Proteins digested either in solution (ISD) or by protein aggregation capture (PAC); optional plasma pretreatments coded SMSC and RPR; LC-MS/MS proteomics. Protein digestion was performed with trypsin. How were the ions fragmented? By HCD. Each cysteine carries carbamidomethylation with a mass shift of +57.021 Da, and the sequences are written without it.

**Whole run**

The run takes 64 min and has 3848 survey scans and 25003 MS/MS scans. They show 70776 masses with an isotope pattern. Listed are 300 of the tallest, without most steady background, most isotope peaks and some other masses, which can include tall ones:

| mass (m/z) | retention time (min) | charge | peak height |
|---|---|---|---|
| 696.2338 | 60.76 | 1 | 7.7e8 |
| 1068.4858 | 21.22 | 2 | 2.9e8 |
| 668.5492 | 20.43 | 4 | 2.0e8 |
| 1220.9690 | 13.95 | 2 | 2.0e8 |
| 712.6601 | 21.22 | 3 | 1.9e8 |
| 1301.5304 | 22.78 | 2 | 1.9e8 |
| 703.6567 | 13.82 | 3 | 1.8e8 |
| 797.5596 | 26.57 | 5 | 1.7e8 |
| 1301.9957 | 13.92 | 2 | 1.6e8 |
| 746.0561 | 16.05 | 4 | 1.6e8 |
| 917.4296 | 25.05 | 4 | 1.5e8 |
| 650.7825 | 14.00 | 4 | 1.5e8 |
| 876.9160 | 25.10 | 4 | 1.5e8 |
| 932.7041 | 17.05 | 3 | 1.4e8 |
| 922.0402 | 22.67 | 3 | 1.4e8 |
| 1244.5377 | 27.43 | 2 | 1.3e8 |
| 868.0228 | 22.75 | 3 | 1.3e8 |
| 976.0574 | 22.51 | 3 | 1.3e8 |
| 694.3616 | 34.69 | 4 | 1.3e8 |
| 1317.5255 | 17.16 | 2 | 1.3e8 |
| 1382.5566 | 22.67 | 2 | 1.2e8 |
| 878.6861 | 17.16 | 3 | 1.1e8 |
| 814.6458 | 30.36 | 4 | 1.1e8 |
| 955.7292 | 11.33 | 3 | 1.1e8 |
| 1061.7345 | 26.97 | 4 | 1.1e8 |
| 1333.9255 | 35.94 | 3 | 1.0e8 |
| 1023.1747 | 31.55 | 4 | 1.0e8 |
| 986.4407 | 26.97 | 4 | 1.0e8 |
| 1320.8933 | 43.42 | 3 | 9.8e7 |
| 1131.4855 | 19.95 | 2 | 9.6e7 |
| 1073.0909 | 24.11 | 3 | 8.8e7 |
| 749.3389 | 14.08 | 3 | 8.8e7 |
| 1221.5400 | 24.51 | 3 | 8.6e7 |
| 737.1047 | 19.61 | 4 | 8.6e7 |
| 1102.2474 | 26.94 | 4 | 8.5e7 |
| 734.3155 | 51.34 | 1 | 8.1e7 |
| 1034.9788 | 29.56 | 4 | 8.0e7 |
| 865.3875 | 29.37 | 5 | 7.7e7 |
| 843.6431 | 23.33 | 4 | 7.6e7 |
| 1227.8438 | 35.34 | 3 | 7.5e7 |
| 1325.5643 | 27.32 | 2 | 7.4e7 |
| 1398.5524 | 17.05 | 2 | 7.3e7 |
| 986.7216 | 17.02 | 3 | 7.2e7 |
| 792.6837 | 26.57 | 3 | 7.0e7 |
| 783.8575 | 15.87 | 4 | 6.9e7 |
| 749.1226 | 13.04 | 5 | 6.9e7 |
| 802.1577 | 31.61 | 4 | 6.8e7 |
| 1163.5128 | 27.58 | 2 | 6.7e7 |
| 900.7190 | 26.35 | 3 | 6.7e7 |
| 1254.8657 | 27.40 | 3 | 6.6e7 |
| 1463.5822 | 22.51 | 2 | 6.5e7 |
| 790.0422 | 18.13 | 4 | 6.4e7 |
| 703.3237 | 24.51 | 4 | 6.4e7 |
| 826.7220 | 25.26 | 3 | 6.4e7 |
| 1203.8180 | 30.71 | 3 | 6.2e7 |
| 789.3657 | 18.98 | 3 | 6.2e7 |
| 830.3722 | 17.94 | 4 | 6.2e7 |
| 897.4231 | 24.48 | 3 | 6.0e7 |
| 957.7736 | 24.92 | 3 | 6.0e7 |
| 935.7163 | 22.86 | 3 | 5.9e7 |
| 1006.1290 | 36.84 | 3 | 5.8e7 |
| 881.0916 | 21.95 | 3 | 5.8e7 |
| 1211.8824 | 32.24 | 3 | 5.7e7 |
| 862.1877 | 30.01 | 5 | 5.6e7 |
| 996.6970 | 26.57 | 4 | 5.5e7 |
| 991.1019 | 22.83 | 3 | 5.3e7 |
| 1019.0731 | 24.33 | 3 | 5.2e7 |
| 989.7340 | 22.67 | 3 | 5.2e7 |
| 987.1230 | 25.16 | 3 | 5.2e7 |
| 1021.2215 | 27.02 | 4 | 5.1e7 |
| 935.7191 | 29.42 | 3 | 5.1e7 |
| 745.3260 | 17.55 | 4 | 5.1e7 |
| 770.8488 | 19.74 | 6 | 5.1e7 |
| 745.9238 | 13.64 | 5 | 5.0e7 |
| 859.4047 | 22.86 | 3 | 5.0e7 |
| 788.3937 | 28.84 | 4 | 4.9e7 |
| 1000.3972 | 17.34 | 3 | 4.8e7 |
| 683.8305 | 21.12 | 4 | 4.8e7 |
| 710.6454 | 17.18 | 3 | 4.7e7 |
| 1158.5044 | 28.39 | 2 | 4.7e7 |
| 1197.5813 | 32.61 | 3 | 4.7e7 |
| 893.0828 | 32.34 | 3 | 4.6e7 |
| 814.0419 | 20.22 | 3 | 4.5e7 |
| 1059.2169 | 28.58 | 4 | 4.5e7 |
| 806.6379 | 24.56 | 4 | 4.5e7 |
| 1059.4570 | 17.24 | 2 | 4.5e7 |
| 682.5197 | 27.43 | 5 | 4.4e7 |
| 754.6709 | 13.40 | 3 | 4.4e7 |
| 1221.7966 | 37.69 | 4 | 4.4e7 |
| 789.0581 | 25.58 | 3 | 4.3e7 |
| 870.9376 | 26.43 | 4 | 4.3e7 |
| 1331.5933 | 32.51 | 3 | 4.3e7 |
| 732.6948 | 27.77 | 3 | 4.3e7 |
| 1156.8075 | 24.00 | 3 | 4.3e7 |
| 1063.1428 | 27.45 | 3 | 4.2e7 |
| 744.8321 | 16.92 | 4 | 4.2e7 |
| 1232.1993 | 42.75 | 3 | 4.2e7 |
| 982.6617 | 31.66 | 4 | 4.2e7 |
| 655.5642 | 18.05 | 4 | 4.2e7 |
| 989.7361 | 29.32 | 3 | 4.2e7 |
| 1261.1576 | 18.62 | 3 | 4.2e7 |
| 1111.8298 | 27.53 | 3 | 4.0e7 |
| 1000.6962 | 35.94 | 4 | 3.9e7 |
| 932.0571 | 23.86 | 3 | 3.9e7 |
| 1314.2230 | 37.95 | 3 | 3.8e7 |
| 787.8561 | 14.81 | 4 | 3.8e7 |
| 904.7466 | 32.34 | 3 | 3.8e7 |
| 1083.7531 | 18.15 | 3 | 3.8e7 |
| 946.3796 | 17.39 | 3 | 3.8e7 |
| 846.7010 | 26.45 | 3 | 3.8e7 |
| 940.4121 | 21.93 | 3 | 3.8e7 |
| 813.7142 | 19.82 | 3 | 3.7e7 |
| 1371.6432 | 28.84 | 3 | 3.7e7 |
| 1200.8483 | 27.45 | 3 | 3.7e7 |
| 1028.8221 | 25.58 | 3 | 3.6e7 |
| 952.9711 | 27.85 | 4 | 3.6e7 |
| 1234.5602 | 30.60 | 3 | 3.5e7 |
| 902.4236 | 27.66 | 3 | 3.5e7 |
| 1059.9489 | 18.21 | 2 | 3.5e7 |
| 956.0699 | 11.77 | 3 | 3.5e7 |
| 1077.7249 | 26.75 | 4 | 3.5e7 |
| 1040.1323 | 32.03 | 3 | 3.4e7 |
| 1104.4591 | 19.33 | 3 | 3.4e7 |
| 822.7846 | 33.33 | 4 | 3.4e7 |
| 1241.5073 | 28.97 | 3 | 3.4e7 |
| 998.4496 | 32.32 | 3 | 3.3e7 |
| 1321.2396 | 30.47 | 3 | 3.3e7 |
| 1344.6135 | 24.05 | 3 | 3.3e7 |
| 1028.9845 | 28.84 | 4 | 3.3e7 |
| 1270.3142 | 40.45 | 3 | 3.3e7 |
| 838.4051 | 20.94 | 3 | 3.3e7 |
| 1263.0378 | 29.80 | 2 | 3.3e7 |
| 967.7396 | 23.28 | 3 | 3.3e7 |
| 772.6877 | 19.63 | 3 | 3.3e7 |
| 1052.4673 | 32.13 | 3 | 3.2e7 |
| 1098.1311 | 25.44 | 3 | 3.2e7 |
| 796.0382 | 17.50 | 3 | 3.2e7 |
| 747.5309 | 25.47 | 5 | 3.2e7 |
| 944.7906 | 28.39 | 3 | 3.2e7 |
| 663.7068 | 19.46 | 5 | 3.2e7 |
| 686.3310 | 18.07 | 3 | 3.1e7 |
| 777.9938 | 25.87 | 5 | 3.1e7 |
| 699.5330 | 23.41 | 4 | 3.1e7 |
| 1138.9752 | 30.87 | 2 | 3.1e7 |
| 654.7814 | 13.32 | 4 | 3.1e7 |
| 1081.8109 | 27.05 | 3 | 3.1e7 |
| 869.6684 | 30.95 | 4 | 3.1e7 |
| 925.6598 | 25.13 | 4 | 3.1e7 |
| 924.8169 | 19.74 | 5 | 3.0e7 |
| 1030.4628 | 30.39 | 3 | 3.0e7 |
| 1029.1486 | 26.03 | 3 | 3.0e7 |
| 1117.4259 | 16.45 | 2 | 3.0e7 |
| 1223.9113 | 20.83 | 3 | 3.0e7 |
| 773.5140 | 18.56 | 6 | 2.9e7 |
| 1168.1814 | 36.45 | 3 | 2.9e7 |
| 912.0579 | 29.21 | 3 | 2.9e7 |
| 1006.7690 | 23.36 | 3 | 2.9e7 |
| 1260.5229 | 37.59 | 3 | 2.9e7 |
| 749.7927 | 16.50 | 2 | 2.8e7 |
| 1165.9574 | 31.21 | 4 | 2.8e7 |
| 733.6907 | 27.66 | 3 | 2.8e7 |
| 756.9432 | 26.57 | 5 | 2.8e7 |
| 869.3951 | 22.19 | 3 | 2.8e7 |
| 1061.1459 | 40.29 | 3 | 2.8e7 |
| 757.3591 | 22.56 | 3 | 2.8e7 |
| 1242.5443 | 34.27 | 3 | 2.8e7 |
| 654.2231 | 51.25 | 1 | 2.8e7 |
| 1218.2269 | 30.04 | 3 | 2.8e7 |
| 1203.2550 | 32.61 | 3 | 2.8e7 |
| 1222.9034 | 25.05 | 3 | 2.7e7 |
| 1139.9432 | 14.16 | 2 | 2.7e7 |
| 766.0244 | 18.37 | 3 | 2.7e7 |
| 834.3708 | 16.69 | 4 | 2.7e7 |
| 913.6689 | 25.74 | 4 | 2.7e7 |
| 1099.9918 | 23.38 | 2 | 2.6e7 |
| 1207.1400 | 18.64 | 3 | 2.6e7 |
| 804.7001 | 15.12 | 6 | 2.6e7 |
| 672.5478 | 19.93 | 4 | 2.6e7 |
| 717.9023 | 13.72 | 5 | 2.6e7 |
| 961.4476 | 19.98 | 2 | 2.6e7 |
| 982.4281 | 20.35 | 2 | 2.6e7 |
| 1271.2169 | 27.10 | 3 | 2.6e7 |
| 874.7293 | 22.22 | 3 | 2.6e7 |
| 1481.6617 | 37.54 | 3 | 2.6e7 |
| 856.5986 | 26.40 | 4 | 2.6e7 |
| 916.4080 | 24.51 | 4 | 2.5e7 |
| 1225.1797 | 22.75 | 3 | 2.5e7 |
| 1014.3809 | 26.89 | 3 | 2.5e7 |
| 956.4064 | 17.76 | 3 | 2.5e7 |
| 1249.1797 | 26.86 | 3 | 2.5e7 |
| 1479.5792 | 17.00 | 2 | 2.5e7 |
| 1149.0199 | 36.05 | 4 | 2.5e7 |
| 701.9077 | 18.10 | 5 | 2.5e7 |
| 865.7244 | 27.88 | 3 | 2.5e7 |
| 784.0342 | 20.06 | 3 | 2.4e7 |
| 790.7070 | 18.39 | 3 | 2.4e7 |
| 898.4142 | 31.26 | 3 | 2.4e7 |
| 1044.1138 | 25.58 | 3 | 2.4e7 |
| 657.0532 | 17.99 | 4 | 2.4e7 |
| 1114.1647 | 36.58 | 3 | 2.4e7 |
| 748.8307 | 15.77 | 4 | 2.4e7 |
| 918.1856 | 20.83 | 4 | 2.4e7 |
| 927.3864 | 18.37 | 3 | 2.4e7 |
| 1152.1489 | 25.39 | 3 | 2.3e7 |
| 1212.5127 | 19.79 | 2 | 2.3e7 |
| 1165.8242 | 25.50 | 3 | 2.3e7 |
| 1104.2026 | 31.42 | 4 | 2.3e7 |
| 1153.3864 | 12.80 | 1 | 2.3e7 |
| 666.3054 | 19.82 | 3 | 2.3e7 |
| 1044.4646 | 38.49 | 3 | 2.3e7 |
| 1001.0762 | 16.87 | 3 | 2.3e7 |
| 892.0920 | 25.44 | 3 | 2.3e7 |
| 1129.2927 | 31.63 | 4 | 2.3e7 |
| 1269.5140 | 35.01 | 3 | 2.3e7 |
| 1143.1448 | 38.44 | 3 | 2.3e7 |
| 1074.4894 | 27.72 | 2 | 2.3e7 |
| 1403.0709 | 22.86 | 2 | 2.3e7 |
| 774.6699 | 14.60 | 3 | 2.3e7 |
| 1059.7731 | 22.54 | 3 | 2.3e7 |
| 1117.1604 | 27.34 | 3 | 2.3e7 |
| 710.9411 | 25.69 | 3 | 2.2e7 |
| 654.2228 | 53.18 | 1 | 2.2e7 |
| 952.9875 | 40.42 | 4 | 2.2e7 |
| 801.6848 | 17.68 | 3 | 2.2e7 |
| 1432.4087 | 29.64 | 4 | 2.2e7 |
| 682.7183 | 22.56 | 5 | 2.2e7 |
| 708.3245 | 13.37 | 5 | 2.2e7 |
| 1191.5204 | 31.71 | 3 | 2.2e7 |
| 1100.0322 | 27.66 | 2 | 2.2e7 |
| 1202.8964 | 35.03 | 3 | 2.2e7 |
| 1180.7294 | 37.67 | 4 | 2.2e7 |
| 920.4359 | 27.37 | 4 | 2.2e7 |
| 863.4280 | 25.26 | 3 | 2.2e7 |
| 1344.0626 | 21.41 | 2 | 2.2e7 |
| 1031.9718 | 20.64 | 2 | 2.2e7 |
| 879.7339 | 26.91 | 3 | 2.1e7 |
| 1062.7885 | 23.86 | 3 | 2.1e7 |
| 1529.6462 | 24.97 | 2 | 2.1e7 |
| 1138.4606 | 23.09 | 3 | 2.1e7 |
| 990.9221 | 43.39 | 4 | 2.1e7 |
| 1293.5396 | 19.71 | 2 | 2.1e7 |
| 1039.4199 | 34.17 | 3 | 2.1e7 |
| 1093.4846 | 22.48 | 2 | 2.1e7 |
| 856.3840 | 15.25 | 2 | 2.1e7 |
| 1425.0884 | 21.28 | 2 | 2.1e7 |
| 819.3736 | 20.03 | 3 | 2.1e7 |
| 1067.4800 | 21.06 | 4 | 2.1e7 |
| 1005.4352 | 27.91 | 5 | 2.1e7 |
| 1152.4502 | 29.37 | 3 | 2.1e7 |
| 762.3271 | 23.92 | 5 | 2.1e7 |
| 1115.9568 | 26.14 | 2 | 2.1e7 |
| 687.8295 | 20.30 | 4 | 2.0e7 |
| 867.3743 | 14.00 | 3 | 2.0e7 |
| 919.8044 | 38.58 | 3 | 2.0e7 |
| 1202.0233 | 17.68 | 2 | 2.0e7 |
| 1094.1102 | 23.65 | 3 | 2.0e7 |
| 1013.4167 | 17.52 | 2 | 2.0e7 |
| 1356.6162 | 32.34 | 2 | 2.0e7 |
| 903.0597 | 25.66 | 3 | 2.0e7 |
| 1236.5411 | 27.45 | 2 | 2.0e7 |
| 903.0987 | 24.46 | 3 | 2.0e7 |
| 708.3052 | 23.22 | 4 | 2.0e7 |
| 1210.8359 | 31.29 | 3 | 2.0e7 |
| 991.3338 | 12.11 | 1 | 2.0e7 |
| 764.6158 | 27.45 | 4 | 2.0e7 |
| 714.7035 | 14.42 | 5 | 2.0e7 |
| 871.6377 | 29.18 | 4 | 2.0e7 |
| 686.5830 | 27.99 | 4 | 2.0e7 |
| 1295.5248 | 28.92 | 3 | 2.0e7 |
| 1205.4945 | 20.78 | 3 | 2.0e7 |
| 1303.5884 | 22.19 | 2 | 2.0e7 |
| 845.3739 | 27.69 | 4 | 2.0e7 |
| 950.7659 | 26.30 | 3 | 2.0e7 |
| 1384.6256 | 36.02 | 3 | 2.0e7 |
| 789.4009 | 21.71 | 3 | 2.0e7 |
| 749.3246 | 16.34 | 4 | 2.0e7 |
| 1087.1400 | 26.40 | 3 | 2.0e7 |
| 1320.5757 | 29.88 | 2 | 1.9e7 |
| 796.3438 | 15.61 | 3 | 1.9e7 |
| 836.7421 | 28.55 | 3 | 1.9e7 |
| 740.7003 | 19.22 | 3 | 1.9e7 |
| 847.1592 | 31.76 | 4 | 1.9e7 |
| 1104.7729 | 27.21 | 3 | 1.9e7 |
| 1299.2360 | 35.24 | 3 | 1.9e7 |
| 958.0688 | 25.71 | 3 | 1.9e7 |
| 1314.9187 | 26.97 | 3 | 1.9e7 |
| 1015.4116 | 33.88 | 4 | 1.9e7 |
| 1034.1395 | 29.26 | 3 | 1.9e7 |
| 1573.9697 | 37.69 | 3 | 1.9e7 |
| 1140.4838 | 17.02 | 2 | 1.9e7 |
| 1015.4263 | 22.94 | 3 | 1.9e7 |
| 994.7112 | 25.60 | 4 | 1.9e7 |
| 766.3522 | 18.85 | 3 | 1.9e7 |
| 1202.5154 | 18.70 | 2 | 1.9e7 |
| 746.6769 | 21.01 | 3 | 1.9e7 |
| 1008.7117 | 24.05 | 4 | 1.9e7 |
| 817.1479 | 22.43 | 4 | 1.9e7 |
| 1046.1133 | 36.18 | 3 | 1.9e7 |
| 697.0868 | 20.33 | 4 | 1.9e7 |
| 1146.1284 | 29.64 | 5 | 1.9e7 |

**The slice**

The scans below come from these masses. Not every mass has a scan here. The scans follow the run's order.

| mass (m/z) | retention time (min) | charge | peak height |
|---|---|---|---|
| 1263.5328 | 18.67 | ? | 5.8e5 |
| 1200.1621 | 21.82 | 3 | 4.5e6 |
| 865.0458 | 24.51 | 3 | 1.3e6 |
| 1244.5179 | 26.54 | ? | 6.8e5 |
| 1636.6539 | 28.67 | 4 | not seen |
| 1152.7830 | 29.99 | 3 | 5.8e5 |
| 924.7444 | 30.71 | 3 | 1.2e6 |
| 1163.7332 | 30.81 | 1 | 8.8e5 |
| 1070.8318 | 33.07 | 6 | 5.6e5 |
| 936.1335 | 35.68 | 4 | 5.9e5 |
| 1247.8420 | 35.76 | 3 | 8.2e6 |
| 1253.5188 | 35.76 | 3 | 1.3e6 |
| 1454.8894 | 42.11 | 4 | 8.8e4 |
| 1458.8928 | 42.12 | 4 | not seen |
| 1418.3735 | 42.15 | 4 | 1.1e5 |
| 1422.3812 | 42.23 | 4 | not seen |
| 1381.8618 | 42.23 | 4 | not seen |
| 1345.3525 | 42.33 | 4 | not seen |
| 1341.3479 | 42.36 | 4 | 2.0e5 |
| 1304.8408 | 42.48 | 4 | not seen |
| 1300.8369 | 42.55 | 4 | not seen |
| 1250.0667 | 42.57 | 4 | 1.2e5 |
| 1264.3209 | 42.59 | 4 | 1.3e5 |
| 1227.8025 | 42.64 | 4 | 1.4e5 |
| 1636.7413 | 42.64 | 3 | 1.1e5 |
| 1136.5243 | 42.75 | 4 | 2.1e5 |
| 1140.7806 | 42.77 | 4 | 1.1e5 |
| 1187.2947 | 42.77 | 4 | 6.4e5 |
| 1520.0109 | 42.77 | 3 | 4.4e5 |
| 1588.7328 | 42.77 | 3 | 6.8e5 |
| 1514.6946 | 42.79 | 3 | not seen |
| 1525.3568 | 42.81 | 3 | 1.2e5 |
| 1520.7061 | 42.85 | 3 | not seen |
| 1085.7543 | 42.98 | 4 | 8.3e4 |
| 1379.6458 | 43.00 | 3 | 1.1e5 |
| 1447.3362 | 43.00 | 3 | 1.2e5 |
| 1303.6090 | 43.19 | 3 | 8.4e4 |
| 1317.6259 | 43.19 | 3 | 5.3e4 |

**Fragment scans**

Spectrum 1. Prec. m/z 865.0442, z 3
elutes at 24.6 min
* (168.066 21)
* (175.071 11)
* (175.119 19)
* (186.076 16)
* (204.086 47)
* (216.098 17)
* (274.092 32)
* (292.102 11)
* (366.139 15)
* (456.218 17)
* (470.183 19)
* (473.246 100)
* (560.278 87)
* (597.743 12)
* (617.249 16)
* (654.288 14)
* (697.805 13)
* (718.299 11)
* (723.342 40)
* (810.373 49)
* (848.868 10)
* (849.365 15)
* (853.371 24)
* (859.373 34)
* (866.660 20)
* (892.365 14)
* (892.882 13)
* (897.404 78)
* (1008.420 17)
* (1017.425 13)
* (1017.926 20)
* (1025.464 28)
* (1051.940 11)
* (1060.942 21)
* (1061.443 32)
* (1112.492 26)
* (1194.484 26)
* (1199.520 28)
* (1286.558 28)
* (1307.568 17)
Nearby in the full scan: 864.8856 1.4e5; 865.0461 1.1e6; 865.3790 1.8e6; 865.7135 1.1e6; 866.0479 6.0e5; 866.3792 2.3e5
Interpreted peaks:
- internal-SS, 175.07
- y1, 175.12
- internal-SQ, 216.10
- y4-NH3, 456.22
- b4, 470.18
- y4, 473.25
- y5, 560.28
- b12++, 597.74
- b5, 617.25
- b13++, 654.29
- b14++, 697.81
- b6, 718.30
- y6, 723.34
- y7, 810.37
- b17++, 848.87
- b17++ isotope, 849.37
- precursor-NH3+++, 859.37
- b8, 892.37
- y8, 897.40
- b20++, 1017.43
- b20++ isotope, 1017.93
- y9, 1025.46
- b21-H2O++, 1051.94
- b21++, 1060.94
- b21++ isotope, 1061.44
- y10, 1112.49
- b12, 1194.48
- y11, 1199.52
- y12, 1286.56
- b13, 1307.57
Call: SNMHFTSSSTGGLSSSQSSYSPSNR
Match confidence: 0.99

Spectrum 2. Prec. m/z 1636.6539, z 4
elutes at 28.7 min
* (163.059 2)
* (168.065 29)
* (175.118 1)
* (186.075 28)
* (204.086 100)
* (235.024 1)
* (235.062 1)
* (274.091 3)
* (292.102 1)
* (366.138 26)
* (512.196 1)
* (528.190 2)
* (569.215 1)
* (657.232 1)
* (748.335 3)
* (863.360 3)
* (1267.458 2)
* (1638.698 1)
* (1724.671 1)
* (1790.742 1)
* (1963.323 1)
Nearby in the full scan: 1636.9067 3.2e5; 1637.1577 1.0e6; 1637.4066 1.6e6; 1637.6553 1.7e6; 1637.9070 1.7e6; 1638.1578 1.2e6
Interpreted peaks: -
Call: no peptide assigned

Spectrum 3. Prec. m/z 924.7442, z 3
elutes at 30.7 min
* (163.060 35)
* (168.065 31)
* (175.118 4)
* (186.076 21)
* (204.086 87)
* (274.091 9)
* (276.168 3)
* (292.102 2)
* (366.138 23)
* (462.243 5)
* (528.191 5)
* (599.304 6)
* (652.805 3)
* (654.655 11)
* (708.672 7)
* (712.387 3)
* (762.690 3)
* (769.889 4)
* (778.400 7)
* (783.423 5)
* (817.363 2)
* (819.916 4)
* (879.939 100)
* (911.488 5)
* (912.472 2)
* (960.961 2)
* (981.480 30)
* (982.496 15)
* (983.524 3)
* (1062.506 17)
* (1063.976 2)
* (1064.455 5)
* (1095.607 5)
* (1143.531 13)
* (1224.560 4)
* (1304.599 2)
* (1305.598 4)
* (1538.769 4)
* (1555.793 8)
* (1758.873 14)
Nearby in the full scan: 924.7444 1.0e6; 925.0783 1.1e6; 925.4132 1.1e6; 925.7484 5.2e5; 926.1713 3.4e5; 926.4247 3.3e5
Interpreted peaks:
- HexNAc-2H2O oxonium, 168.07
- y1, 175.12
- HexNAc-H2O oxonium, 186.08
- HexNAc oxonium, 204.09
- y2, 276.17
- HexHexNAc oxonium, 366.14
- y3, 462.24
- Hex2HexNAc oxonium, 528.19
- y4, 599.30
- Y2+++, 654.66
- Y3+++, 708.67
- y5, 712.39
- Y4+++, 762.69
- Y0++, 778.40
- y6, 783.42
- Y1++, 879.94
- y7, 911.49
- Y2++, 981.48
- Y3++, 1062.51
- y9, 1095.61
- Y4++, 1143.53
- Y5++, 1224.56
- Y0, 1555.79
- Y1, 1758.87
Call: SANSTLAQALHWTR with an N-glycan of about 1216 Da, composition not settled
Match confidence: 0.90

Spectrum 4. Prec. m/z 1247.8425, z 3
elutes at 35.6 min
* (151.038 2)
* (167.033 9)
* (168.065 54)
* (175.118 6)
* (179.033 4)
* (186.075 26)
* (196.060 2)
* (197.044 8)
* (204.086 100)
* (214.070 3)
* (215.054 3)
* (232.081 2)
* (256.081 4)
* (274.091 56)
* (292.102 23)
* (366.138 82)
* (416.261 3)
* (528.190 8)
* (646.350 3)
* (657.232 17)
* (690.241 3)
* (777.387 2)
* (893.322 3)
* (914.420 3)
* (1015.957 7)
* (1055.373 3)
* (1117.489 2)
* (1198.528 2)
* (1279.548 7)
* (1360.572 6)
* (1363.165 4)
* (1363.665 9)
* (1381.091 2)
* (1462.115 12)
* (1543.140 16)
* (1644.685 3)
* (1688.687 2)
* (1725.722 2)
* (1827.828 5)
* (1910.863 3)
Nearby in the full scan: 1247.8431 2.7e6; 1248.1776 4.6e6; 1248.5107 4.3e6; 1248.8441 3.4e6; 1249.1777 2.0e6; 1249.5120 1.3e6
Interpreted peaks:
- HexNAc-2H2O oxonium, 168.07
- y1, 175.12
- HexNAc-H2O oxonium, 186.08
- HexNAc oxonium, 204.09
- NeuAc-H2O oxonium, 274.09
- NeuAc oxonium, 292.10
- HexHexNAc oxonium, 366.14
- y3, 416.26
- Hex2HexNAc oxonium, 528.19
- y5, 646.35
- HexHexNAcNeuAc oxonium, 657.23
- y6, 777.39
- Y0++, 914.42
- Y1++, 1015.96
- Y2++, 1117.49
- Y3++, 1198.53
- Y4++, 1279.55
- Y5++, 1360.57
- Y0, 1827.83
Call: GTFTDCALAN[Glycan:HexNAc4Hex5NeuAc1]MTEQIR
Match confidence: 0.90

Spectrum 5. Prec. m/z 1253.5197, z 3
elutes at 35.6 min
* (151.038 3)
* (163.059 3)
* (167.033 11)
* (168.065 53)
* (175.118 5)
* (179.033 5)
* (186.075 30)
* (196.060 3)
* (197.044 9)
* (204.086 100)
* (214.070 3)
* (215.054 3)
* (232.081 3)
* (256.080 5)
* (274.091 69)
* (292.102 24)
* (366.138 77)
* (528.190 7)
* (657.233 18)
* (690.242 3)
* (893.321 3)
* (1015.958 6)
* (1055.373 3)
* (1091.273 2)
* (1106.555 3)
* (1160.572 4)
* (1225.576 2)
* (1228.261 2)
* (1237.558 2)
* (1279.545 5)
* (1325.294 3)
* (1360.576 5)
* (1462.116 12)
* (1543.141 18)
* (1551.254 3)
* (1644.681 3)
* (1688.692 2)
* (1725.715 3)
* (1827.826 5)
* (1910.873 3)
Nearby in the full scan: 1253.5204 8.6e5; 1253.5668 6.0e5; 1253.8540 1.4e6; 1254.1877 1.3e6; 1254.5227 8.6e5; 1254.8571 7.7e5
Interpreted peaks: -
Call: no peptide assigned

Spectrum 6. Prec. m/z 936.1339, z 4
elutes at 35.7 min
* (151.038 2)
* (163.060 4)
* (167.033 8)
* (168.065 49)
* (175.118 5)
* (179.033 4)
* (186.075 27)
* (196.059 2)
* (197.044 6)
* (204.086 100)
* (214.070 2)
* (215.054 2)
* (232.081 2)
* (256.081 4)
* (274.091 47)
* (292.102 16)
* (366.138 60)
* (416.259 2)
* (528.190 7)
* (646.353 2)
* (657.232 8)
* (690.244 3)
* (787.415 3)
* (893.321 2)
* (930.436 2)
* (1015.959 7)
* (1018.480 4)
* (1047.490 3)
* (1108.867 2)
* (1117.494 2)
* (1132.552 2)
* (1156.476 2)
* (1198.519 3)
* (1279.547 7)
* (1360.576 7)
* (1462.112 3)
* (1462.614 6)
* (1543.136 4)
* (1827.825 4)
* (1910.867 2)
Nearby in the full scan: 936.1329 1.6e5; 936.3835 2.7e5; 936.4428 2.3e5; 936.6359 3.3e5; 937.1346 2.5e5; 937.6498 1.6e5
Interpreted peaks:
- HexNAc-2H2O oxonium, 168.07
- y1, 175.12
- HexNAc-H2O oxonium, 186.08
- HexNAc oxonium, 204.09
- NeuAc-H2O oxonium, 274.09
- NeuAc oxonium, 292.10
- HexHexNAc oxonium, 366.14
- y3, 416.26
- Hex2HexNAc oxonium, 528.19
- y5, 646.35
- HexHexNAcNeuAc oxonium, 657.23
- Y1++, 1015.96
- Y2++, 1117.49
- Y3++, 1198.52
- Y4++, 1279.55
- Y5++, 1360.58
- Y0, 1827.83
Call: GTFTDCALAN[Glycan:HexNAc4Hex5NeuAc1]MTEQIR
Match confidence: 0.90

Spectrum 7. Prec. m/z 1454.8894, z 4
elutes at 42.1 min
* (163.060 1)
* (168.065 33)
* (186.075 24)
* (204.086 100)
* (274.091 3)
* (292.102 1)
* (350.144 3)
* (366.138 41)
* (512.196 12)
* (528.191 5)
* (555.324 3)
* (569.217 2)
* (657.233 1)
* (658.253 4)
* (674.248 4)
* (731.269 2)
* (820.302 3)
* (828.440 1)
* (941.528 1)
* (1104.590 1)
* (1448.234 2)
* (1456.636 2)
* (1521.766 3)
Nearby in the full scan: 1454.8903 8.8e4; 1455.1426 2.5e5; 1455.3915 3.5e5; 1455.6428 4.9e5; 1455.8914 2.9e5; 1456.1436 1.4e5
Interpreted peaks: -
Call: unassigned

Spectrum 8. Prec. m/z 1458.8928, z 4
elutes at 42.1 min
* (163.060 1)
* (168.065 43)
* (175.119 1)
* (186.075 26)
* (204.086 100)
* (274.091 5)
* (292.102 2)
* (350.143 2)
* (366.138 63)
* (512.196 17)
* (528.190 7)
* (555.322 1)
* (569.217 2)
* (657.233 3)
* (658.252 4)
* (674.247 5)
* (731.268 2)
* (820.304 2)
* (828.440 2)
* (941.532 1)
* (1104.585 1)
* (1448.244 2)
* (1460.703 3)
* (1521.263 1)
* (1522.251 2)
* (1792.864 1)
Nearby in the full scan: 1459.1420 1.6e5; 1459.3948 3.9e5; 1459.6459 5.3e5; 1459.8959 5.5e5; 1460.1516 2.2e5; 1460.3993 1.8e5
Interpreted peaks: -
Call: no confident match

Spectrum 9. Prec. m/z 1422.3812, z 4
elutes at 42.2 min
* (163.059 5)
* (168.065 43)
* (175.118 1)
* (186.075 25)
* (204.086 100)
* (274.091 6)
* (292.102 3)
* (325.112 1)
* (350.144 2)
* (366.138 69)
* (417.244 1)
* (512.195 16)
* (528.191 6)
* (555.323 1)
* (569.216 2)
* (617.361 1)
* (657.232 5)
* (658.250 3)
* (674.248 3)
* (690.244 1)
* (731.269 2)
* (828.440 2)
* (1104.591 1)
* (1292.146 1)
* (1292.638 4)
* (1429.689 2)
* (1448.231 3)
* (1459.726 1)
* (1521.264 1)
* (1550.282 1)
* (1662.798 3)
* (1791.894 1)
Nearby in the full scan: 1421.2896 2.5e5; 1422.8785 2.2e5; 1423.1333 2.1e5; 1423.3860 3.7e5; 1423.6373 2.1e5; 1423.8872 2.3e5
Interpreted peaks: -
Call: none found

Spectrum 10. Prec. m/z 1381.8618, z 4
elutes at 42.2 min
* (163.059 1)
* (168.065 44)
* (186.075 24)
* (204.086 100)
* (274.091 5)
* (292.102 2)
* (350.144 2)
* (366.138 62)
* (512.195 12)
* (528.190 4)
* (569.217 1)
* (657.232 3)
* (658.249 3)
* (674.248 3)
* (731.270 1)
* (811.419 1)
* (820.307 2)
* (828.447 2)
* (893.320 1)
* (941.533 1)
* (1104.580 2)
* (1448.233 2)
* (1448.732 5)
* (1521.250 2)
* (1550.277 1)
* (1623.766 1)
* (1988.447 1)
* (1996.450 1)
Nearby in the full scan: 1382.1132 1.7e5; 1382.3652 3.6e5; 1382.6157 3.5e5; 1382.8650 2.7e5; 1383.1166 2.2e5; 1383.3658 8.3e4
Interpreted peaks: -
Call: unassigned

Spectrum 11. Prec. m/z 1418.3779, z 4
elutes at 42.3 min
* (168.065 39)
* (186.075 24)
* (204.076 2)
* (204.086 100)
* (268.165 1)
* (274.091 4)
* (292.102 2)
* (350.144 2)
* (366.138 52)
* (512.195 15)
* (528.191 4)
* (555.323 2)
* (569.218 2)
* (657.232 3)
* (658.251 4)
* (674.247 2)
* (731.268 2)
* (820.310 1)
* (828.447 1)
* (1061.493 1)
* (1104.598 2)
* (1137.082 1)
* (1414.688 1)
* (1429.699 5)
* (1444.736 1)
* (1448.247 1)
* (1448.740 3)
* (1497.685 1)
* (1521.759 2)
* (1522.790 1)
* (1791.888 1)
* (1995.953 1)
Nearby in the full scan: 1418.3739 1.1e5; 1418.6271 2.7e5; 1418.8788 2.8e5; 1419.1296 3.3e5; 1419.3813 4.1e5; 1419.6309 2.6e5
Interpreted peaks: -
Call: no reliable match

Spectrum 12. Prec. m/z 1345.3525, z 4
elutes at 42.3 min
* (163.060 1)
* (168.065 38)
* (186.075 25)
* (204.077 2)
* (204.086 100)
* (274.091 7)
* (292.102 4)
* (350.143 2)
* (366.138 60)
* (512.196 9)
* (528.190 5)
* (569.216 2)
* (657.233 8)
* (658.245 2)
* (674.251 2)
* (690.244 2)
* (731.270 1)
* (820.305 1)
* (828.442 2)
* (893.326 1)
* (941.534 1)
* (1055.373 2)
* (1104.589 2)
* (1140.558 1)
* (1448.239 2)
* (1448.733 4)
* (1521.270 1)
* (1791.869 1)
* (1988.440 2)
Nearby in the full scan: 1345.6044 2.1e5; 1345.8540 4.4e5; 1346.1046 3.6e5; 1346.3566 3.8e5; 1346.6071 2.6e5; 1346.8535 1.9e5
Interpreted peaks: -
Call: none found

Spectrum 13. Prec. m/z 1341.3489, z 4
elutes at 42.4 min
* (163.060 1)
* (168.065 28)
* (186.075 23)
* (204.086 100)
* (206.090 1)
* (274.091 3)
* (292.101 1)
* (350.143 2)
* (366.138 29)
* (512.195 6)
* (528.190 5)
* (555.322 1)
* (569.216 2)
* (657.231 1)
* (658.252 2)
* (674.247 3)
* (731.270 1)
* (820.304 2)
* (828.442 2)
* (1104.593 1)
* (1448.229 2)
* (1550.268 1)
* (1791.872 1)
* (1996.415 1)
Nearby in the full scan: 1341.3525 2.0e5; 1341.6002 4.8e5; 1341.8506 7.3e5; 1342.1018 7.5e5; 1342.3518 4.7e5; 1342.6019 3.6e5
Interpreted peaks: -
Call: unidentified

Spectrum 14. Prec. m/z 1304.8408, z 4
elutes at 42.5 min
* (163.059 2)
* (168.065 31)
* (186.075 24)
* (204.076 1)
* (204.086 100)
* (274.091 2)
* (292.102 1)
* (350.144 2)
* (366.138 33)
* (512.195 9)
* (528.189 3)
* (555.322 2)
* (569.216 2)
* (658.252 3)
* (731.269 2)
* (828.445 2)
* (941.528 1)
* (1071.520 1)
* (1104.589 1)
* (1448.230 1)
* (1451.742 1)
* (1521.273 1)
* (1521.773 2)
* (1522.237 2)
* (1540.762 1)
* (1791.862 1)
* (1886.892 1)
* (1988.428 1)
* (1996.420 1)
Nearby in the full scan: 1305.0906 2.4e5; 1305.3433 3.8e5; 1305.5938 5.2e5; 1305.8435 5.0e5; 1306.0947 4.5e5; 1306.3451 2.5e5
Interpreted peaks: -
Call: no peptide assigned

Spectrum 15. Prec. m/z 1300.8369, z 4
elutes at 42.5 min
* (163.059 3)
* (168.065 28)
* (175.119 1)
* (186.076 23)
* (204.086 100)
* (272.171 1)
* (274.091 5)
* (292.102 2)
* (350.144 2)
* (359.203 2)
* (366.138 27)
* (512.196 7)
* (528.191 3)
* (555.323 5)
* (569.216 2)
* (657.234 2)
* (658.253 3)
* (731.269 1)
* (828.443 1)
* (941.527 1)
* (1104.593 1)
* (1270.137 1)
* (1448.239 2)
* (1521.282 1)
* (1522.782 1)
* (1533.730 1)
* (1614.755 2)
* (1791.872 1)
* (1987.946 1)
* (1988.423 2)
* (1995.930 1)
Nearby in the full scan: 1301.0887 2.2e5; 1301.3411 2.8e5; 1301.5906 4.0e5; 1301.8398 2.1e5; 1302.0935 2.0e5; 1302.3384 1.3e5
Interpreted peaks: -
Call: no reliable match

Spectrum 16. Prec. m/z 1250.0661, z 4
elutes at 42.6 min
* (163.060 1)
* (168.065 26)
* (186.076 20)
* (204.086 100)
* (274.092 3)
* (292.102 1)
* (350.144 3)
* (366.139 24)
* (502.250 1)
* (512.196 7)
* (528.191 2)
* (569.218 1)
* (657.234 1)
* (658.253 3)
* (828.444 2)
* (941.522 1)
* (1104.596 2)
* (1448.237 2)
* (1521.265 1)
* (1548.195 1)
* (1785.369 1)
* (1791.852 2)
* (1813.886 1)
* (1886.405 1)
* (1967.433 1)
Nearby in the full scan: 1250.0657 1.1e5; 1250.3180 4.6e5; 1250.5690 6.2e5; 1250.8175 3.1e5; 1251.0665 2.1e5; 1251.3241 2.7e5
Interpreted peaks: -
Call: not identified

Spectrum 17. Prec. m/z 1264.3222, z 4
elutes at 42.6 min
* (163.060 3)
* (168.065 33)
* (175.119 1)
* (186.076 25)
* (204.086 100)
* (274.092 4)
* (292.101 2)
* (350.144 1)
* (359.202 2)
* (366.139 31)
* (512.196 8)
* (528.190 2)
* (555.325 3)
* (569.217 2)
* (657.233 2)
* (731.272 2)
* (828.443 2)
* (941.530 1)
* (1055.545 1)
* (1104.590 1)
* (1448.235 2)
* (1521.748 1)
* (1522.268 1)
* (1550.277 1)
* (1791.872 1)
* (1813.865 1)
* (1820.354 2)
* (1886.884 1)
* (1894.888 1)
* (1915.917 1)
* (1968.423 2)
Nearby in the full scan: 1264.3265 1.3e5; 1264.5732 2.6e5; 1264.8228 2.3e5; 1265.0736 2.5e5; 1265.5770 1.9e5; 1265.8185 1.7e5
Interpreted peaks: -
Call: no reliable match

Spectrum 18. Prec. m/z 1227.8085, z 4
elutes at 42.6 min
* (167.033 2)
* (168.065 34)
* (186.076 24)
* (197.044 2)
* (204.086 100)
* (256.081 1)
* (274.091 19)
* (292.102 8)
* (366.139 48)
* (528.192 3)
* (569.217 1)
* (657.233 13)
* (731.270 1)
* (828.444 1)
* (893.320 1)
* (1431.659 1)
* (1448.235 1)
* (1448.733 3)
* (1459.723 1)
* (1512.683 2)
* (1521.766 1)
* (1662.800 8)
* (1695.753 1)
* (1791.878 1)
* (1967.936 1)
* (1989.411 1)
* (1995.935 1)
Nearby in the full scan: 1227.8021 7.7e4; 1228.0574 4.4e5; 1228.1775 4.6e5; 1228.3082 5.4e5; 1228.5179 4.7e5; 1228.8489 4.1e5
Interpreted peaks: -
Call: no reliable match

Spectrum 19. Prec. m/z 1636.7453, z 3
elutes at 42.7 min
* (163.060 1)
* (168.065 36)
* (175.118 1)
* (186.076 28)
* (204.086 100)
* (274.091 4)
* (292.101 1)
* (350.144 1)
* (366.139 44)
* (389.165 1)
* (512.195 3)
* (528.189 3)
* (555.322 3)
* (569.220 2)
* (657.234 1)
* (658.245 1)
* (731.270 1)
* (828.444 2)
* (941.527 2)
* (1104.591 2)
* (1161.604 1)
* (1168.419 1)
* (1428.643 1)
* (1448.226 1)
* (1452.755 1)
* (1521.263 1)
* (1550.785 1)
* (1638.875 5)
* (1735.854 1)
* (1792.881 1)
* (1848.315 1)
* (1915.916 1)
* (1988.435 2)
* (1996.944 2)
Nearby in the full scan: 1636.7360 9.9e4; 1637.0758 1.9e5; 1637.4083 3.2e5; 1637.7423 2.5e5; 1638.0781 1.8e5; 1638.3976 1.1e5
Interpreted peaks:
- HexNAc-2H2O oxonium, 168.07
- y1, 175.12
- HexNAc-H2O oxonium, 186.08
- HexNAc oxonium, 204.09
- HexHexNAc oxonium, 366.14
- b4, 389.17
- HexHexNAcFuc oxonium, 512.20
- Hex2HexNAc oxonium, 528.19
- b8, 828.44
- b9, 941.53
- b10, 1104.59
- b11, 1161.60
- Y1++, 1448.23
- Y1+Fuc++, 1521.26
Call: SDSVILNVLYGPDAPTISPLNTSYR carrying about 2216 Da of N-glycan of unsettled composition
Match confidence: 0.90

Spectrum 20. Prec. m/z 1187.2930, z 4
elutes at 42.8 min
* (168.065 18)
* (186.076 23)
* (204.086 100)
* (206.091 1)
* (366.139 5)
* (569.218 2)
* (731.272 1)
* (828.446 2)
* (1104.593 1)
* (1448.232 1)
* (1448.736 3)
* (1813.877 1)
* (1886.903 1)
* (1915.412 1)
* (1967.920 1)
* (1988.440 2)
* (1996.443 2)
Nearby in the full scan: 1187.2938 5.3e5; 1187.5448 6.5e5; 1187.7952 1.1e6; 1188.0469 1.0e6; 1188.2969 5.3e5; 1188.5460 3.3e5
Interpreted peaks: -
Call: not identified

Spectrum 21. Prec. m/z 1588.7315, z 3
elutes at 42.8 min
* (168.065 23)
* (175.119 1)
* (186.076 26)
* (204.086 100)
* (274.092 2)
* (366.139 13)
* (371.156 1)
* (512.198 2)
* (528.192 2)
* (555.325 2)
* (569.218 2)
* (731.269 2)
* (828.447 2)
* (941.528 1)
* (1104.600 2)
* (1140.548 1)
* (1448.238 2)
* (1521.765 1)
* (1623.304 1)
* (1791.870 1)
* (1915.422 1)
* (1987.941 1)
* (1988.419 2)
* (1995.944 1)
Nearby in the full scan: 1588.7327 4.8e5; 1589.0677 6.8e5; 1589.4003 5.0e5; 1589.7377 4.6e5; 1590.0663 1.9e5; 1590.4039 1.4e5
Interpreted peaks: -
Call: unidentified

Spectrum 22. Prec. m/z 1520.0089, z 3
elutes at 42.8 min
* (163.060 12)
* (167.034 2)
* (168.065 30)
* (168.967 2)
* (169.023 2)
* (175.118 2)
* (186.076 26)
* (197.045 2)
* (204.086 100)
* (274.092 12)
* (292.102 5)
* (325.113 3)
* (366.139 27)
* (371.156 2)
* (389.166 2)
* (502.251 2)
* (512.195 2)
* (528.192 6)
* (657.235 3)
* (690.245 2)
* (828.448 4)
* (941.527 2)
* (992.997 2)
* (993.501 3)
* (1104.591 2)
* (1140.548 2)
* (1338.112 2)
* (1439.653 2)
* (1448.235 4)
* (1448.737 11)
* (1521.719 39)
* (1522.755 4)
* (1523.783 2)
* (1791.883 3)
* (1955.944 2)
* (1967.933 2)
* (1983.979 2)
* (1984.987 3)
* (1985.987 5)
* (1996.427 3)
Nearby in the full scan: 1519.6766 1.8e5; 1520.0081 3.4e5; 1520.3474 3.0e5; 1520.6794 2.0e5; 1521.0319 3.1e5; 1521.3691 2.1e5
Interpreted peaks: -
Call: none found

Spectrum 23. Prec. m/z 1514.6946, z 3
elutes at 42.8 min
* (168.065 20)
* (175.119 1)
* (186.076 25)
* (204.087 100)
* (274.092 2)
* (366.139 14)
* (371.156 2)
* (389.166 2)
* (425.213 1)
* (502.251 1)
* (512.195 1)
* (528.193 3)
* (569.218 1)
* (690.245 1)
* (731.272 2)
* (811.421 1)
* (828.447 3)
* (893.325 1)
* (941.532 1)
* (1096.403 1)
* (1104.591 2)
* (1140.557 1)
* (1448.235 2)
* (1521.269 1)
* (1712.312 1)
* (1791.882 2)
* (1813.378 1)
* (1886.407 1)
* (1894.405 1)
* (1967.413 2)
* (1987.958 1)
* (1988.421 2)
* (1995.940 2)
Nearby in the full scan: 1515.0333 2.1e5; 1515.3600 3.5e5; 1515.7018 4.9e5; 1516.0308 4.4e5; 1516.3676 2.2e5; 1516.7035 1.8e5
Interpreted peaks:
- HexNAc-2H2O oxonium, 168.07
- y1, 175.12
- HexNAc-H2O oxonium, 186.08
- HexNAc oxonium, 204.09
- HexHexNAc oxonium, 366.14
- b4-H2O, 371.16
- b4, 389.17
- y3, 425.21
- b5, 502.25
- HexHexNAcFuc oxonium, 512.20
- Hex2HexNAc oxonium, 528.19
- b8-NH3, 811.42
- b8, 828.45
- b9, 941.53
- b10, 1104.59
- Y1++, 1448.24
- Y1+Fuc++, 1521.27
Call: SDSVILNVLYGPDAPTISPLNTSYR carrying about 1849 Da of N-glycan of unsettled composition, taking the precursor as the M+1 isotope peak
Match confidence: 0.90

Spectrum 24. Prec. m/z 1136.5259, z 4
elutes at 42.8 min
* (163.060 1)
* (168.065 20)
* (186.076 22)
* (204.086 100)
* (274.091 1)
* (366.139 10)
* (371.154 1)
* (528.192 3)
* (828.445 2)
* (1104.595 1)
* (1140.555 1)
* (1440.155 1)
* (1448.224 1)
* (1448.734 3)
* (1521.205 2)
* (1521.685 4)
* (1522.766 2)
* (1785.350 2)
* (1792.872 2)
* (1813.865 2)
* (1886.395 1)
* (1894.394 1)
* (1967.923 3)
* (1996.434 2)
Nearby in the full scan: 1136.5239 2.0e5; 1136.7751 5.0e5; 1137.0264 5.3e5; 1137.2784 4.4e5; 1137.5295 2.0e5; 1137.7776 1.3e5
Interpreted peaks: -
Call: not identified

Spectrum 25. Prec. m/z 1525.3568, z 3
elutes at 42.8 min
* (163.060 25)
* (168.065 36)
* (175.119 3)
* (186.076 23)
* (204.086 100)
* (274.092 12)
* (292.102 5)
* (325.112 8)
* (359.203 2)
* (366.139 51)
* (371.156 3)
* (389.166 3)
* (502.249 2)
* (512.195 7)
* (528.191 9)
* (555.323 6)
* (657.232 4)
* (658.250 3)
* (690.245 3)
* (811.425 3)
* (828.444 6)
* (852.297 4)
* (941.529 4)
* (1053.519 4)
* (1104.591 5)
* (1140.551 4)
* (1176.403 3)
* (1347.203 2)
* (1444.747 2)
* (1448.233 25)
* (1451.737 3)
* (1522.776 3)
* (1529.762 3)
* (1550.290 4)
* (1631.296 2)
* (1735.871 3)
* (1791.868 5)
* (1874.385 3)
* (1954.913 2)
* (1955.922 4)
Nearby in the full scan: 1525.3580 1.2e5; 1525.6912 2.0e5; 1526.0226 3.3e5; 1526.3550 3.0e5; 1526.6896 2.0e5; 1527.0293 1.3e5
Interpreted peaks: -
Call: unassigned

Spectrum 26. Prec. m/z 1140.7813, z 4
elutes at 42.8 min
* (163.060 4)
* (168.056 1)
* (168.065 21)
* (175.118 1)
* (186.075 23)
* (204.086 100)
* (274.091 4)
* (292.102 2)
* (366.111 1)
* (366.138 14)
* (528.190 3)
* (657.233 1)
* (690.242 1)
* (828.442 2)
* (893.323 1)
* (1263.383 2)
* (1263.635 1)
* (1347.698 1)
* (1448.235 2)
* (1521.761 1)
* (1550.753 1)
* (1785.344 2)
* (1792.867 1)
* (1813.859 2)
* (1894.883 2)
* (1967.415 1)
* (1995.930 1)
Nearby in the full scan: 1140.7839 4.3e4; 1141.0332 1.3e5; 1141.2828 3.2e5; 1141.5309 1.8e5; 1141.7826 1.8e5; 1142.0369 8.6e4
Interpreted peaks: -
Call: no reliable match

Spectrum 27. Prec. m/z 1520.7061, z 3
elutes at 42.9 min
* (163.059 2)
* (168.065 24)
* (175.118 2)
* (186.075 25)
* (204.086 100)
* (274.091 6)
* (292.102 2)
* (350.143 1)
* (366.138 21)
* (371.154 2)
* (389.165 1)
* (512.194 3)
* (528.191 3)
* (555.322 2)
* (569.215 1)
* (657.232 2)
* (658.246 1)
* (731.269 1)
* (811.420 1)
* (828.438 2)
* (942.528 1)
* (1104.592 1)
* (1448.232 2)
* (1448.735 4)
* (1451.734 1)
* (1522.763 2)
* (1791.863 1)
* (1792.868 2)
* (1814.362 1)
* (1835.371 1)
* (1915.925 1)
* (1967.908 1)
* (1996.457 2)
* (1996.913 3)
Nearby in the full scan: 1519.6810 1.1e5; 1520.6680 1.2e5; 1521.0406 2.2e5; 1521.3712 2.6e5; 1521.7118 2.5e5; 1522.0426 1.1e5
Interpreted peaks: -
Call: unidentified

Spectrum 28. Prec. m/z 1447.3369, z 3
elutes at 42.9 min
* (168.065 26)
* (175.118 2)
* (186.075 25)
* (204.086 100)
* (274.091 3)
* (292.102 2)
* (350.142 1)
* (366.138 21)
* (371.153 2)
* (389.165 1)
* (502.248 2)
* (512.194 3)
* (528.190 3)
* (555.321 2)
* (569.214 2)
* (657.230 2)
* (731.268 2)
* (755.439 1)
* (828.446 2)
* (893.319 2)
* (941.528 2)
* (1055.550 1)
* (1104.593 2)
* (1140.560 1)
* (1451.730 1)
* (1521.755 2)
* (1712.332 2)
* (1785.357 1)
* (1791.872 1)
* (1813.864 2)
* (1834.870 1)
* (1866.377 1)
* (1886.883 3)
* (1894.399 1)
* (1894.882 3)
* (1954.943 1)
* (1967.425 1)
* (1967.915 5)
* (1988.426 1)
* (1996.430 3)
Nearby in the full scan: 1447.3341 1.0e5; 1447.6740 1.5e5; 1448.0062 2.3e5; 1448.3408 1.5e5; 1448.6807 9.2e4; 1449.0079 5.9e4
Interpreted peaks: -
Call: no reliable match

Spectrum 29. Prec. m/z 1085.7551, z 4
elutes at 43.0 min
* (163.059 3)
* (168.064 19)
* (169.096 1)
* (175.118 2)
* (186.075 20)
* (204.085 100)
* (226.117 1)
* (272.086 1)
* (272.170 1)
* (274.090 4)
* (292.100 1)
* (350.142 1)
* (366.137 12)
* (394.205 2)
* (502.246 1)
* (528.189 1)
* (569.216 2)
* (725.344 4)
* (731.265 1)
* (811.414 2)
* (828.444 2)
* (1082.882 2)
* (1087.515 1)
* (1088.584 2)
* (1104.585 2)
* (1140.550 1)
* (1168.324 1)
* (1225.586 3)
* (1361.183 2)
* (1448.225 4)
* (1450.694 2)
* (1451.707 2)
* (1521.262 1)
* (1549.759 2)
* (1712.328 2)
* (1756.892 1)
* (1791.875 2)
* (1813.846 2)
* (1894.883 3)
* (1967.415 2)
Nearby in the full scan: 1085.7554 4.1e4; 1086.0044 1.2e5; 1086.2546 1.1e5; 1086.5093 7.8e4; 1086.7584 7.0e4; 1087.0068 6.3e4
Interpreted peaks: -
Call: not identified

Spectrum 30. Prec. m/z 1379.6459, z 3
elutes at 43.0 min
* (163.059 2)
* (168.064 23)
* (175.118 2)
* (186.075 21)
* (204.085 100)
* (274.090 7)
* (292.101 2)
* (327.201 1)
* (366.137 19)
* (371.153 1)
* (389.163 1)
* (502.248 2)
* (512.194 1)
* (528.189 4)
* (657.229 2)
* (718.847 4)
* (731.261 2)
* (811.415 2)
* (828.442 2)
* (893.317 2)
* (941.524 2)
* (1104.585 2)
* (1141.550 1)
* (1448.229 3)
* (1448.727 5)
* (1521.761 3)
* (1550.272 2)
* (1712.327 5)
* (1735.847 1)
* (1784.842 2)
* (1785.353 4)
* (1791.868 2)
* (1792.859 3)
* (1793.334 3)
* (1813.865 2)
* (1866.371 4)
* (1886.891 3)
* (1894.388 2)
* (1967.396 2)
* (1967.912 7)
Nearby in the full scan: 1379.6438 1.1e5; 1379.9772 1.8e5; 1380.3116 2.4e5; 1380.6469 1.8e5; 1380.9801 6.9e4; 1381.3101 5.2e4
Interpreted peaks:
- HexNAc-2H2O oxonium, 168.06
- y1, 175.12
- HexNAc-H2O oxonium, 186.08
- HexNAc oxonium, 204.09
- internal-LNV, 327.20
- HexHexNAc oxonium, 366.14
- b4-H2O, 371.15
- b4, 389.16
- b5, 502.25
- HexHexNAcFuc oxonium, 512.19
- Hex2HexNAc oxonium, 528.19
- b8-NH3, 811.42
- b8, 828.44
- b9, 941.52
- b10, 1104.59
- Y4+++, 1141.55
- Y1++, 1448.23
- Y1++ isotope, 1448.73
Call: SDSVILNVLYGPDAPTISPLNTSYR plus an N-glycan near 1445 Da; its composition is open
Match confidence: 0.90

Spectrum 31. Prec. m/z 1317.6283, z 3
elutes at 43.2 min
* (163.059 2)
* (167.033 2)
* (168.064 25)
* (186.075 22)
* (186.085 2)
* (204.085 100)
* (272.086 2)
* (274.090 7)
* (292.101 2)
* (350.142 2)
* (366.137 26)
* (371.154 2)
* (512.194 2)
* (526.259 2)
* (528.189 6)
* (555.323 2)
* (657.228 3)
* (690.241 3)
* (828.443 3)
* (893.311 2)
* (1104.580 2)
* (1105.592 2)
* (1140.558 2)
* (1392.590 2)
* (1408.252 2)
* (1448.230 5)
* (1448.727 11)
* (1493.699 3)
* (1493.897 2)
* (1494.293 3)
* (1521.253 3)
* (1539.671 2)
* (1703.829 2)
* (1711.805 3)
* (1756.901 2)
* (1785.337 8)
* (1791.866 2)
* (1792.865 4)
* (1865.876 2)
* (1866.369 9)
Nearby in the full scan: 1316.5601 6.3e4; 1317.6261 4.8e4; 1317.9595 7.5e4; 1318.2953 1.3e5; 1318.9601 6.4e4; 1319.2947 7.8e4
Interpreted peaks: -
Call: unidentified

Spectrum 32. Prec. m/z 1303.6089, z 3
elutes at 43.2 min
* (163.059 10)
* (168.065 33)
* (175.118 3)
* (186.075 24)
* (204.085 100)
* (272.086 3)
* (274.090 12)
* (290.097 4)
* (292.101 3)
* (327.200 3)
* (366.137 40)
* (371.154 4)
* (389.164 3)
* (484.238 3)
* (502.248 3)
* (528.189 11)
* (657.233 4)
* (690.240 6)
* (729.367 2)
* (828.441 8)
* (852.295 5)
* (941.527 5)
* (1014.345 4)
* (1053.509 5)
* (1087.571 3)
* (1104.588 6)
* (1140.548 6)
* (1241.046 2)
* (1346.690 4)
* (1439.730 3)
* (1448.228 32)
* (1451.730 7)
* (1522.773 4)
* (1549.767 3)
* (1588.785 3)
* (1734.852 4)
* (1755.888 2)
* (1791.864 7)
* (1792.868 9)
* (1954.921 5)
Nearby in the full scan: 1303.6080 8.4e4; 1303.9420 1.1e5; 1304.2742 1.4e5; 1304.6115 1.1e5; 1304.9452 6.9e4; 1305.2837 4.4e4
Interpreted peaks:
- HexNAc-2H2O oxonium, 168.07
- y1, 175.12
- HexNAc-H2O oxonium, 186.08
- HexNAc oxonium, 204.09
- b3-H2O, 272.09
- b3, 290.10
- internal-LNV, 327.20
- HexHexNAc oxonium, 366.14
- b4-H2O, 371.15
- b4, 389.16
- b5-H2O, 484.24
- b5, 502.25
- Hex2HexNAc oxonium, 528.19
- b7, 729.37
- b8, 828.44
- b9, 941.53
- b10, 1104.59
- Y0++, 1346.69
- Y1++, 1448.23
- Y2++, 1549.77
- y15, 1588.79
Call: SDSVILNVLYGPDAPTISPLNTSYR plus an N-glycan near 1216 Da; its composition is open
Match confidence: 0.90

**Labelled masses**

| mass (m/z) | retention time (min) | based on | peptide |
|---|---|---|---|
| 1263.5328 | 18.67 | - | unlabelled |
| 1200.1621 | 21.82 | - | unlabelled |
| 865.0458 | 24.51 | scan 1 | SNMHFTSSSTGGLSSSQSSYSPSNR |
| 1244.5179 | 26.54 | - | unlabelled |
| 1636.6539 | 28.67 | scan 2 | unlabelled |
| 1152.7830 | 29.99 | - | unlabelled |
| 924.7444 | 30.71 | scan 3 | SANSTLAQALHWTR plus an N-glycan near 1216 Da; its composition is open |
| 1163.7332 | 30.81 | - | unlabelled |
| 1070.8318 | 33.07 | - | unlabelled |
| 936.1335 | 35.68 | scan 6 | GTFTDCALAN[Glycan:HexNAc4Hex5NeuAc1]MTEQIR |
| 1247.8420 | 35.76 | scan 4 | GTFTDCALAN[Glycan:HexNAc4Hex5NeuAc1]MTEQIR |
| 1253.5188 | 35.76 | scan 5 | unlabelled |
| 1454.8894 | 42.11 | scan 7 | unlabelled |
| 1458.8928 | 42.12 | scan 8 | unlabelled |
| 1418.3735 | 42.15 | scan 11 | unlabelled |
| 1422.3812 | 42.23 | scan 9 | unlabelled |
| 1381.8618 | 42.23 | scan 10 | unlabelled |
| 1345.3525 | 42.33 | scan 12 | unlabelled |
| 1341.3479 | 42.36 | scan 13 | unlabelled |
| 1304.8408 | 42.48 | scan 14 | unlabelled |
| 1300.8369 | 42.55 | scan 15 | unlabelled |
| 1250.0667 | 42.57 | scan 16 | unlabelled |
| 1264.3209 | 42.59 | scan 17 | unlabelled |
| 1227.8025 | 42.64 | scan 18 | unlabelled |
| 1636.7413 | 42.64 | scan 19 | SDSVILNVLYGPDAPTISPLNTSYR with an N-glycan of about 2216 Da, composition not settled |
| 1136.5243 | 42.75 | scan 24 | unlabelled |
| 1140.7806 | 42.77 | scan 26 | unlabelled |
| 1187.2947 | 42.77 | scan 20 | unlabelled |
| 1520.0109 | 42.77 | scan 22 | unlabelled |
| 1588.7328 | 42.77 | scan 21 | unlabelled |
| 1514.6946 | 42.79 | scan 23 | SDSVILNVLYGPDAPTISPLNTSYR with an N-glycan of about 1849 Da, composition not settled, taking the precursor as the M+1 isotope peak |
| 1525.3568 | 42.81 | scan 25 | unlabelled |
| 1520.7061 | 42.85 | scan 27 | unlabelled |
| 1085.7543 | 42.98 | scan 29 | unlabelled |
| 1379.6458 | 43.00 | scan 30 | SDSVILNVLYGPDAPTISPLNTSYR carrying about 1445 Da of N-glycan of unsettled composition |
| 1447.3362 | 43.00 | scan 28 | unlabelled |
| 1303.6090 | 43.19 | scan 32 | SDSVILNVLYGPDAPTISPLNTSYR plus an N-glycan near 1216 Da; its composition is open |
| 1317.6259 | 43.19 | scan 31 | unlabelled |